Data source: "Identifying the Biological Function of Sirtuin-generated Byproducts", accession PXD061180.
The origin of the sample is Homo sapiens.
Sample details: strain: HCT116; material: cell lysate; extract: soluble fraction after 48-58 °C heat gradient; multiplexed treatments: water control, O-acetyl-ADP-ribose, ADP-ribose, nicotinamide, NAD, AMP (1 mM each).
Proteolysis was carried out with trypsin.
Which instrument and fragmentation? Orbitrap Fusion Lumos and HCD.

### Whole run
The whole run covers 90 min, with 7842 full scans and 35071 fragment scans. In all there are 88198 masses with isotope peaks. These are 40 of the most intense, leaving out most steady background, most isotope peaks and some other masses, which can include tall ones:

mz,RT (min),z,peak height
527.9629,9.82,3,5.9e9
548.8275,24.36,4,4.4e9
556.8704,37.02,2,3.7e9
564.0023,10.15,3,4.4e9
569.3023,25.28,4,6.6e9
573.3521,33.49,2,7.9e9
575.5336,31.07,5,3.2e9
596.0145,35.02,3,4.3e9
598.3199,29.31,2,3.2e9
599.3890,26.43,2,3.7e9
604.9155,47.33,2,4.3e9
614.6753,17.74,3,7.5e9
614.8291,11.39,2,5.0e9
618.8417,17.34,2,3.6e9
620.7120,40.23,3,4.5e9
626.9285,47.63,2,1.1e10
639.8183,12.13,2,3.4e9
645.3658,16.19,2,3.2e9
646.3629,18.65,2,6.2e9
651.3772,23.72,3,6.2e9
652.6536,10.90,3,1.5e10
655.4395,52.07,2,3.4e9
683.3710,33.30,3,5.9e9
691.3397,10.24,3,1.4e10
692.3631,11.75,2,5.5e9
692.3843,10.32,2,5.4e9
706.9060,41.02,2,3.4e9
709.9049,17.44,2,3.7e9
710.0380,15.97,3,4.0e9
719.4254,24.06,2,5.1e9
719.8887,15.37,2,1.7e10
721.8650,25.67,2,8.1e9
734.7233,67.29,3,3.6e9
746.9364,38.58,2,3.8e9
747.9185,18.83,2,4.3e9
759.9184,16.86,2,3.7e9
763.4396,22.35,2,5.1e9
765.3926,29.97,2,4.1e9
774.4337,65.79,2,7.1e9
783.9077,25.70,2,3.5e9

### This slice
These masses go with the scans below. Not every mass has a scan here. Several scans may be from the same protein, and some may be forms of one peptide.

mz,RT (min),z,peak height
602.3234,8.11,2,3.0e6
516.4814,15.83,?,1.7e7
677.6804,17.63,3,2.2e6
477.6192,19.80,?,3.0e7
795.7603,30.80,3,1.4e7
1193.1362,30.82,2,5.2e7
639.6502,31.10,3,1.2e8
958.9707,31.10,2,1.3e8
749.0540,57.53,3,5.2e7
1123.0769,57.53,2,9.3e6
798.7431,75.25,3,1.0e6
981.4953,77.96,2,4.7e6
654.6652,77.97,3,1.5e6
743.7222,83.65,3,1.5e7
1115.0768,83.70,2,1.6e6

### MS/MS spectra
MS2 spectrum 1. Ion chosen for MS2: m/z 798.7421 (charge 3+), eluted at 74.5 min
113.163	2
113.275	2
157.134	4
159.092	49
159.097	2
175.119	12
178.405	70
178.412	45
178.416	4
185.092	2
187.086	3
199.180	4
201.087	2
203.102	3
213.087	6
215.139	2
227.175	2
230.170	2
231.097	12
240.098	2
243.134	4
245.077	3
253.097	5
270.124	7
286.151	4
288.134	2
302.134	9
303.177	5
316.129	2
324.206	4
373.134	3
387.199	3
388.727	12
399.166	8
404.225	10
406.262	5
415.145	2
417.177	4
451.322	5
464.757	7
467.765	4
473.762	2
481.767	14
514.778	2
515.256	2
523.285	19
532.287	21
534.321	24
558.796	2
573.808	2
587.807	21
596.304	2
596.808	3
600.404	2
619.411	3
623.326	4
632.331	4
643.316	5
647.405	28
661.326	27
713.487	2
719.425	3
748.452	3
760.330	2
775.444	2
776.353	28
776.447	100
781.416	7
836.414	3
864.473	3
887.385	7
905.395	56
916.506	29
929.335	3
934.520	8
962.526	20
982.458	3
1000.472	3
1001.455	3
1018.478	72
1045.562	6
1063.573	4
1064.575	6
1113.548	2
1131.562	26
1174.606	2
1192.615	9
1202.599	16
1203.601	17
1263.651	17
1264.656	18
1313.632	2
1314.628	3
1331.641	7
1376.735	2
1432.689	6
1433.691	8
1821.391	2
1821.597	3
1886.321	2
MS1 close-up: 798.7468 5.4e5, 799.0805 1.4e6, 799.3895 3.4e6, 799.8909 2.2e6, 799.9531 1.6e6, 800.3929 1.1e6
Fragment annotation:
mz,ion
175.119,y1 +R
303.177,y2 +Q
404.225,y3 +T
532.287,y4 +Q
661.326,y5 +E
776.353,y6 +D
905.395,y7 +E
1018.478,y8 +L
1131.562,y9 +I
1202.599,y10 +A
1331.641,y11 +E
1432.689,y12 +T
406.262,b1 +[TMTpro]-T
534.321,b2 +Q
647.405,b3 +L
776.447,b4 +E
962.526,b5 +W
1063.573,b6 +T
1192.615,b7 +E
1263.651,b8 +A
1376.735,b9 +I
286.151,y2-NH3
387.199,y3-NH3
515.256,y4-NH3
643.316,y5-H2O
887.385,y7-H2O
1000.472,y8-H2O
1001.455,y8-NH3
1113.548,y9-H2O
1313.632,y11-H2O
1314.628,y11-NH3
1045.562,b6-H2O
1174.606,b7-H2O
619.411,a3
748.452,a4
199.180,int IL-CO
201.087,int EA
203.102,int TE-CO
213.087,int TE-H2O
215.139,int LE-CO
227.175,int IL
231.097,int TE
243.134,int LE
245.077,int ED
270.124,int WT-H2O
288.134,int WT
302.134,int TEA
316.129,int EW
373.134,int DEQ
399.166,int EWT-H2O
417.177,int EWT
159.092,imm. W
1203.601,y10 isotope
1264.656,b8 isotope
1433.691,y12 isotope
Best match: [TMTpro]-TQLEWTEAILEDEQTQR
Confidence: 99%

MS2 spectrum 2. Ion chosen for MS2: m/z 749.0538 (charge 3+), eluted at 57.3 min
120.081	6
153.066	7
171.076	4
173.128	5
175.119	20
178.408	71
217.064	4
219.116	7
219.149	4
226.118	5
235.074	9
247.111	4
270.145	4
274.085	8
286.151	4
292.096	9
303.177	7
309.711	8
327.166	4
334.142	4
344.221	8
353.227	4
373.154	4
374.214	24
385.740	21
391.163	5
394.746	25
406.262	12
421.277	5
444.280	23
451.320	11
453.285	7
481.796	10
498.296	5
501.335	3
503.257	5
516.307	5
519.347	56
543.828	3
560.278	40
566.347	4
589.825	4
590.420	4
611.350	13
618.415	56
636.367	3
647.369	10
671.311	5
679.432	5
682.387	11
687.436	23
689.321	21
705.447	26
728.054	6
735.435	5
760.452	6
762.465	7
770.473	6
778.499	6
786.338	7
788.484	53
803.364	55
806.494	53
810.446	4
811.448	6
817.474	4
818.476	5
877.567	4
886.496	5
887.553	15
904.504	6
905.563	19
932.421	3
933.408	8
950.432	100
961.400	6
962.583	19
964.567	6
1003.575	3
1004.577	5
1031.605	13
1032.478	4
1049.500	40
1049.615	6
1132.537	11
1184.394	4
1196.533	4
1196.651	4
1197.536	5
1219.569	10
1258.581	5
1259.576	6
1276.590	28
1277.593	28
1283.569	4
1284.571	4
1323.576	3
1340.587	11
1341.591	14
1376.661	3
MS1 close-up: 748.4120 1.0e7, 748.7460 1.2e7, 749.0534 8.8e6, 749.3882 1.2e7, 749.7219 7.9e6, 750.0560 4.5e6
Fragment annotation:
mz,ion
175.119,y1 +R
303.177,y2 +Q
374.214,y3 +A
503.257,y4 +E
560.278,y5 +G
689.321,y6 +E
803.364,y7 +N
950.432,y8 +F
1049.500,y9 +V
1196.533,y10 +M[Oxidation]
1283.569,y11 +S
1340.587,y12 +G
406.262,b1 +[TMTpro]-T
519.347,b2 +L
618.415,b3 +V
705.447,b4 +S
806.494,b5 +T
905.563,b6 +V
962.583,b7 +G
1049.615,b8 +S
1196.651,b9 +M[Oxidation]
286.151,y2-NH3
671.311,y6-H2O
786.338,y7-NH3
932.421,y8-H2O
933.408,y8-NH3
1032.478,y9-NH3
1132.537,y10-CH4SO
1219.569,y11-CH4SO
1276.590,y12-CH4SO
501.335,b2-H2O
687.436,b4-H2O
788.484,b5-H2O
887.553,b6-H2O
1031.605,b8-H2O
590.420,a3
778.499,a5
877.567,a6
217.064,int SM[Oxidation]-H2O
219.116,int M[Oxidation]V-CO
235.074,int SM[Oxidation]
247.111,int M[Oxidation]V
274.085,int GSM[Oxidation]-H2O
292.096,int GSM[Oxidation]
334.142,int SM[Oxidation]V
391.163,int FNE
120.081,imm. F
1197.536,y10 isotope
1277.593,y12-CH4SO isotope
1284.571,y11 isotope
1341.591,y12 isotope
Best match: [TMTpro]-TLVSTVGSM[Oxidation]VFNEGEAQR
Confidence: 99%

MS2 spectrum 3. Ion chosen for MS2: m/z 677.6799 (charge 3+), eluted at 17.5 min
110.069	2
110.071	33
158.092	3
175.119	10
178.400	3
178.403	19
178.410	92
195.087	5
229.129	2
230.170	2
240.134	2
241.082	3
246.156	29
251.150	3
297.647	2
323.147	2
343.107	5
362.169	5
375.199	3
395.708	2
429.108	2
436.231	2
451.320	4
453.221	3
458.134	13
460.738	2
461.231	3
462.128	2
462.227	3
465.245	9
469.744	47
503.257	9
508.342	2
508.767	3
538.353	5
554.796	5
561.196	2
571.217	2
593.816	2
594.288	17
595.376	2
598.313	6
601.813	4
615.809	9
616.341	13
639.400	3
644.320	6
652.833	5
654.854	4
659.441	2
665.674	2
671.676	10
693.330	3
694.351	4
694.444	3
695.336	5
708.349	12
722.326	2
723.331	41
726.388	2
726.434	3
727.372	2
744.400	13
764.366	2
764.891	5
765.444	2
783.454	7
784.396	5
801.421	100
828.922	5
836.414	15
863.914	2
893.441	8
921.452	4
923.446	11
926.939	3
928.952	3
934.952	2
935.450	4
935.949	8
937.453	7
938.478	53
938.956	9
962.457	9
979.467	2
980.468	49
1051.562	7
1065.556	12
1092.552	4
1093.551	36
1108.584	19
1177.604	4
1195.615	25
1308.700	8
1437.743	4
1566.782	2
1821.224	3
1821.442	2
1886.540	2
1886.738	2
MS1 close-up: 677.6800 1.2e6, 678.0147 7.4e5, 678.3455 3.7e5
Fragment annotation:
mz,ion
175.119,y1 +R
246.156,y2 +A
375.199,y3 +E
503.257,y4 +Q
616.341,y5 +L
744.400,y6 +Q
801.421,y7 +G
938.478,y8 +H
469.744,y8²⁺
1051.562,y9 +L
1108.584,y10 +G
554.796,y10²⁺
1195.615,y11 +S
598.313,y11²⁺
1308.700,y12 +L
654.854,y12²⁺
1437.743,y13 +E
1566.782,y14 +E
465.245,b1 +[TMTpro]-C[Carbamidomethyl]
594.288,b2 +E
723.331,b3 +E
836.414,b4 +L
923.446,b5 +S
980.468,b6 +G
1093.551,b7 +L
615.809,b8²⁺ +H
644.320,b9²⁺ +G
708.349,b10²⁺ +Q
764.891,b11²⁺ +L
828.922,b12²⁺ +Q
893.441,b13²⁺ +E
928.952,b14²⁺ +A
158.092,y1-NH3
229.129,y2-NH3
726.388,y6-H2O
727.372,y6-NH3
784.396,y7-NH3
921.452,y8-NH3
460.738,y8-H2O²⁺
461.231,y8-NH3²⁺
1177.604,y11-H2O
962.457,b6-H2O
695.336,a3
1065.556,a7
671.676,p-H2O³⁺
195.087,int HG
251.150,int LH
323.147,int HGQ
436.231,int LHGQ
110.071,imm. H
Best match: [TMTpro]-C[Carbamidomethyl]EELSGLHGQLQEAR
Confidence: 99%

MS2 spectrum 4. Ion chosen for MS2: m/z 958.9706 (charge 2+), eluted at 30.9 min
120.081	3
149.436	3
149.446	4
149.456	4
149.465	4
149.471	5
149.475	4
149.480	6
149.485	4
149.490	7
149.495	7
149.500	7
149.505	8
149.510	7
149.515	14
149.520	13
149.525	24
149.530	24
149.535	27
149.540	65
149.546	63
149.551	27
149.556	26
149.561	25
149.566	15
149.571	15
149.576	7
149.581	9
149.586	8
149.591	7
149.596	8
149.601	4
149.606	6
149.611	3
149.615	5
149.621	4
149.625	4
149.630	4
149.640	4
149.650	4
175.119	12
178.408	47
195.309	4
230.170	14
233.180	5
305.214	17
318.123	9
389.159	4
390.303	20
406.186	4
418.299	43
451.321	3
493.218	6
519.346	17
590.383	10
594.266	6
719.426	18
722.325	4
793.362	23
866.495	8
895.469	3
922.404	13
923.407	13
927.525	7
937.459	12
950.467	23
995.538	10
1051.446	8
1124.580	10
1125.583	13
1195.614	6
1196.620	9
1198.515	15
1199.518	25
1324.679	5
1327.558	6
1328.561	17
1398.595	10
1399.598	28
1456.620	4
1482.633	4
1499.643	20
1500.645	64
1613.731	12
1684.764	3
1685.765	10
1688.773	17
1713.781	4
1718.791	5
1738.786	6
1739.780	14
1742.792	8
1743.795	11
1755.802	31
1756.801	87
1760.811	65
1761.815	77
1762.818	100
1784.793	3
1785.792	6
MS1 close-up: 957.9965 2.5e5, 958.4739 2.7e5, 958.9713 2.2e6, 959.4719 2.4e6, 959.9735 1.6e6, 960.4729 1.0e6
Fragment annotation:
mz,ion
175.119,y1 +R
406.186,y3 +AC[Carbamidomethyl]
493.218,y4 +S
594.266,y5 +T
722.325,y6 +Q
793.362,y7 +A
922.404,y8 +E
1051.446,y9 +E
1198.515,y10 +F
1327.558,y11 +E
1398.595,y12 +A
1499.643,y13 +T
418.299,b1 +[TMTpro]-L
519.346,b2 +T
590.383,b3 +A
719.426,b4 +E
866.495,b5 +F
995.538,b6 +E
1124.580,b7 +E
1195.614,b8 +A
318.123,y2-NH3
389.159,y3-NH3
390.303,a1
120.081,imm. F
305.214,cleaved tag
923.407,y8 isotope
1125.583,b7 isotope
Best match: [TMTpro]-LTAEFEEAQTSAC[Carbamidomethyl]R
Confidence: 99%

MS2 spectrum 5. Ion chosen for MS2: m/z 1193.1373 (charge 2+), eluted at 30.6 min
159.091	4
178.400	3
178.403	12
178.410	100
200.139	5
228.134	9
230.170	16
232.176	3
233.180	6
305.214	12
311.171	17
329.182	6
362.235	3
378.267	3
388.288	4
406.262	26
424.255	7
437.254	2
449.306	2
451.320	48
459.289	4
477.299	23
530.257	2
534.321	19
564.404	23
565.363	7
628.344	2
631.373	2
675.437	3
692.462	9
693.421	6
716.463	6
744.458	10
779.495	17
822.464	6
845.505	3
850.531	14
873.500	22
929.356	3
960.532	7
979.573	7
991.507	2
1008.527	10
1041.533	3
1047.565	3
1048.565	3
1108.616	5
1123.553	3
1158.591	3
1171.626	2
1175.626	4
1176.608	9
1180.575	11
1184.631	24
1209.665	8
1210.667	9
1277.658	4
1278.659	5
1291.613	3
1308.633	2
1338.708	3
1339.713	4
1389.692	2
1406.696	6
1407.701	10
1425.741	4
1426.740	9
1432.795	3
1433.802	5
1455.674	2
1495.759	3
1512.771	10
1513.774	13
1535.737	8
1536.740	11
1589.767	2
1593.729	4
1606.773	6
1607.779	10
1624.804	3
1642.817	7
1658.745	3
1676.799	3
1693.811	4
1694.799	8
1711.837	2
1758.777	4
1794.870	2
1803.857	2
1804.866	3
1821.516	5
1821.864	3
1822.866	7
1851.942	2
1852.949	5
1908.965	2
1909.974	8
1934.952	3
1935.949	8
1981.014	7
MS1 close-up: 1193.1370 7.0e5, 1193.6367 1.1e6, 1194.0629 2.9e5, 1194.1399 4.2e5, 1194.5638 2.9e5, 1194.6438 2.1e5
Fragment annotation:
mz,ion
451.320,y1 +K[TMTpro]
564.404,y2 +L
692.462,y3 +Q
779.495,y4 +S
850.531,y5 +A
979.573,y6 +E
1108.616,y7 +E
1209.665,y8 +T
1338.708,y9 +E
1425.741,y10 +S
1512.771,y11 +S
1851.942,y14 +PLE
1908.965,y15 +G
406.262,b1 +[TMTpro]-T
477.299,b2 +A
534.321,b3 +G
631.373,b4 +P
744.458,b5 +L
873.500,b6 +E
960.532,b7 +S
1047.565,b8 +S
1176.608,b9 +E
1277.658,b10 +T
1406.696,b11 +E
1535.737,b12 +E
1606.773,b13 +A
1693.811,b14 +S
1821.864,b15 +Q
1934.952,b16 +L
675.437,y3-NH3
459.289,b2-H2O
1158.591,b9-H2O
1803.857,b15-H2O
378.267,a1
449.306,a2
716.463,a5
845.505,a6
1184.631,p-NH3²⁺
311.171,int SQL-H2O
329.182,int SQL
305.214,cleaved tag
1048.565,b8 isotope
1210.667,y8 isotope
1278.659,b10 isotope
1339.713,y9 isotope
1407.701,b11 isotope
1513.774,y11 isotope
1536.740,b12 isotope
1607.779,b13 isotope
1804.866,b15-H2O isotope
1852.949,y14 isotope
Best match: [TMTpro]-TAGPLESSETEEASQLK[TMTpro]
Confidence: 99%

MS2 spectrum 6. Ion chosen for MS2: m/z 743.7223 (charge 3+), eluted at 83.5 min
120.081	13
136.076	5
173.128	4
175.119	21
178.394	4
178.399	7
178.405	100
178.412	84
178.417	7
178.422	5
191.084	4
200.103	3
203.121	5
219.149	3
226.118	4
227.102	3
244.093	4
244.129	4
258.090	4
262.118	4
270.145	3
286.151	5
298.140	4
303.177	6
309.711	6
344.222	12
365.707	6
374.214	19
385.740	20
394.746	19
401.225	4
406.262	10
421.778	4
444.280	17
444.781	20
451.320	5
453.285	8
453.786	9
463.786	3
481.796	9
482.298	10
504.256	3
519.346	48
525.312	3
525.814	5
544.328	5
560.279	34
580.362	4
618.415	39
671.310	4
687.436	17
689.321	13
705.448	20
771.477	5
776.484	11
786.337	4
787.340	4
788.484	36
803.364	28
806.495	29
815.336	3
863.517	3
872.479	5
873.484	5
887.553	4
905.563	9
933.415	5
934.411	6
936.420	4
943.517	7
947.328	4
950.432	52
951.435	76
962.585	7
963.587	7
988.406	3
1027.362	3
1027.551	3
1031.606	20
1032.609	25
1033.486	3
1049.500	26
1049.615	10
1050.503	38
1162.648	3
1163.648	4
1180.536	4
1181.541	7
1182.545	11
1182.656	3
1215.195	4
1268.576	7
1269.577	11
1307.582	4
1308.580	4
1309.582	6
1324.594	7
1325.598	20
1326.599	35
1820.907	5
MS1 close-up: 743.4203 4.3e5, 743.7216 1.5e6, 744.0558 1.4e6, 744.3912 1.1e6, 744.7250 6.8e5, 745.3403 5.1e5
Compared with scan 2, the neutral mass is about 15.99 Da lighter. Recurring here: scan 2's y1, y2, y3, y5, y6, y7, y8 and y9. Shifted by that mass: that scan's y10 to 1180.536, y12 to 1324.594.
Fragment annotation:
mz,ion
175.119,y1 +R
303.177,y2 +Q
374.214,y3 +A
560.279,y5 +GE
689.321,y6 +E
803.364,y7 +N
950.432,y8 +F
1049.500,y9 +V
1180.536,y10 +M
1324.594,y12 +GS
406.262,b1 +[TMTpro]-T
519.346,b2 +L
618.415,b3 +V
705.448,b4 +S
806.495,b5 +T
905.563,b6 +V
962.585,b7 +G
1049.615,b8 +S
286.151,y2-NH3
671.310,y6-H2O
786.337,y7-NH3
933.415,y8-NH3
687.436,b4-H2O
788.484,b5-H2O
887.553,b6-H2O
1031.606,b8-H2O
1162.648,b9-H2O
226.118,int VGS-H2O
244.129,int VGS
120.081,imm. F
963.587,b7 isotope
1032.609,b8-H2O isotope
1163.648,b9-H2O isotope
Best match: [TMTpro]-TLVSTVGSMVFNEGEAQR
Confidence: 99%

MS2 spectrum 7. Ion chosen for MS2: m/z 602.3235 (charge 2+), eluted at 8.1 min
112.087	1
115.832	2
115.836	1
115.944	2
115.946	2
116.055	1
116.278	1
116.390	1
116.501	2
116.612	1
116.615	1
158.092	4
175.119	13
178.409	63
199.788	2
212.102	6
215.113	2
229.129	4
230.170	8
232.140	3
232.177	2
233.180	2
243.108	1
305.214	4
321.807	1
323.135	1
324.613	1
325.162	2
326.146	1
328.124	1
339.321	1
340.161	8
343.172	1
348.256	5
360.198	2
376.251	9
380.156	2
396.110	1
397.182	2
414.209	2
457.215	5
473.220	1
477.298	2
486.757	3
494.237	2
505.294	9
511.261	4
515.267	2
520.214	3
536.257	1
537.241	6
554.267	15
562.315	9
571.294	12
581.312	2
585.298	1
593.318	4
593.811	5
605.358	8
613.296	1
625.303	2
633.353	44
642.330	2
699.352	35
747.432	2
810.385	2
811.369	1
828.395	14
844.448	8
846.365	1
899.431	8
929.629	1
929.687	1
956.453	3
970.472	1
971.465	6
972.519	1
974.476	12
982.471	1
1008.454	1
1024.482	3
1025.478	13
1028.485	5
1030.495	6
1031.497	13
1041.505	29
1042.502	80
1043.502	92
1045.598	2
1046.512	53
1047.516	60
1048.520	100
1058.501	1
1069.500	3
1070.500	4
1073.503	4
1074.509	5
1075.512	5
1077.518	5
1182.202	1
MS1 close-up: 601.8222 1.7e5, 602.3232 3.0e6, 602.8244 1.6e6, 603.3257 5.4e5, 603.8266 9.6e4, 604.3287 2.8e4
Fragment annotation:
mz,ion
175.119,y1 +R
232.140,y2 +G
360.198,y3 +Q
571.294,y5 +PN
642.330,y6 +A
699.352,y7 +G
828.395,y8 +E
376.251,b1 +[TMTpro]-A
505.294,b2 +E
562.315,b3 +G
633.353,b4 +A
844.448,b6 +PN
158.092,y1-NH3
215.113,y2-NH3
343.172,y3-NH3
457.215,y4-NH3
554.267,y5-NH3
625.303,y6-NH3
810.385,y8-H2O
811.369,y8-NH3
348.256,a1
477.298,a2
605.358,a4
593.318,p-H2O²⁺
593.811,p-NH3²⁺
340.161,int PNQ
397.182,int PNQG
112.087,imm. R-NH3
305.214,cleaved tag
Best match: [TMTpro]-AEGAPNQGR
Confidence: 99%

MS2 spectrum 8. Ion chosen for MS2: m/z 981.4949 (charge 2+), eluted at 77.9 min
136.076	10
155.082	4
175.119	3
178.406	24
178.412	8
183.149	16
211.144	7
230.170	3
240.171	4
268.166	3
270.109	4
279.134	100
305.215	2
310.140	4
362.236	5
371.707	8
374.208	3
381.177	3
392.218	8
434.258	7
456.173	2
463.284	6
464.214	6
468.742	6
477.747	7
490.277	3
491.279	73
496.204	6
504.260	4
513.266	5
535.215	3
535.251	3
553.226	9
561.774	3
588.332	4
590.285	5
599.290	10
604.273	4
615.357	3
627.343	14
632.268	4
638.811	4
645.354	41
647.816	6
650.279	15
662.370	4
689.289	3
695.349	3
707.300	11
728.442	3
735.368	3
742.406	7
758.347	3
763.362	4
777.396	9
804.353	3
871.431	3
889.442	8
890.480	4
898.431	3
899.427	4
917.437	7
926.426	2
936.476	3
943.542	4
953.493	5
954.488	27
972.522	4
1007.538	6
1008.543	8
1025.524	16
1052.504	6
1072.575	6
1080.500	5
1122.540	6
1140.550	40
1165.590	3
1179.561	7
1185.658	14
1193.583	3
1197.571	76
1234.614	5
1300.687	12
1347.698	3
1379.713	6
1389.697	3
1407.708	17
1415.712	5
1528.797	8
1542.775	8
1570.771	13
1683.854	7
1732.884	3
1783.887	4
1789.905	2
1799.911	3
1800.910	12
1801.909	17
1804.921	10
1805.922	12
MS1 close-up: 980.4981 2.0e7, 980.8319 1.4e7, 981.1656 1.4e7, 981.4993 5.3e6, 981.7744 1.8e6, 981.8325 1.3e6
Fragment annotation:
mz,ion
279.134,y2 +PY
392.218,y3 +L
362.236,b1 +[TMTpro]-G
491.279,b2 +E
588.332,b3 +P
645.354,b4 +G
742.406,b5 +P
954.488,b7 +PD
1025.524,b8 +A
1140.550,b9 +D
1197.571,b10 +G
1407.708,b12 +PL
1570.771,b13 +Y
1683.854,b14 +L
374.208,y3-H2O
627.343,b4-H2O
936.476,b7-H2O
1122.540,b9-H2O
1179.561,b10-H2O
1389.697,b12-H2O
463.284,a2
1379.713,a12
1542.775,a13
155.082,int PG
183.149,int PL-CO
211.144,int PL
268.166,int GPL
270.109,int DGP
310.140,int PPD
381.177,int EPGP
456.173,int PDADG
464.214,int PGPPD
496.204,int PPDAD
535.251,int PGPPDA
553.226,int PPDADG
136.076,imm. Y
305.215,cleaved tag
Best match: [TMTpro]-GEPGPPDADGPLYLPY
Confidence: 99%

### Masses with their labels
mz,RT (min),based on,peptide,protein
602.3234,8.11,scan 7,[TMTpro]-AEGAPNQGR,RRBP1
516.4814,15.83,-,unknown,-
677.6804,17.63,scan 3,[TMTpro]-C[Carbamidomethyl]EELSGLHGQLQEAR,RRBP1
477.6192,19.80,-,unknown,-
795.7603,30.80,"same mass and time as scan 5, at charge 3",[TMTpro]-TAGPLESSETEEASQLK[TMTpro],RRBP1
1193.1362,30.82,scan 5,[TMTpro]-TAGPLESSETEEASQLK[TMTpro],RRBP1
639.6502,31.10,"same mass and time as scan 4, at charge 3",[TMTpro]-LTAEFEEAQTSAC[Carbamidomethyl]R,RRBP1
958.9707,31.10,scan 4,[TMTpro]-LTAEFEEAQTSAC[Carbamidomethyl]R,RRBP1
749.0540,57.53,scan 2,[TMTpro]-TLVSTVGSM[Oxidation]VFNEGEAQR,RRBP1
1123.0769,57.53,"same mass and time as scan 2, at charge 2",[TMTpro]-TLVSTVGSM[Oxidation]VFNEGEAQR,RRBP1
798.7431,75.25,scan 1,[TMTpro]-TQLEWTEAILEDEQTQR,RRBP1
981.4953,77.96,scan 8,[TMTpro]-GEPGPPDADGPLYLPY,RRBP1
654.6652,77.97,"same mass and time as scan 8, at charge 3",[TMTpro]-GEPGPPDADGPLYLPY,RRBP1
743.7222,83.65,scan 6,[TMTpro]-TLVSTVGSMVFNEGEAQR,RRBP1
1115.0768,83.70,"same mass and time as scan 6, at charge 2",[TMTpro]-TLVSTVGSMVFNEGEAQR,RRBP1

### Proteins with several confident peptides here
- Scans 1, 2, 3, 4, 5, 6, 7 and 8: 7 peptides of Ribosome-binding protein 1 (RRBP1, Q9P2E9). These scans cover residues 212-220, 635-650, 652-669, 933-947, 1292-1308, 1311-1324 and 1334-1350 of its 1410 residues.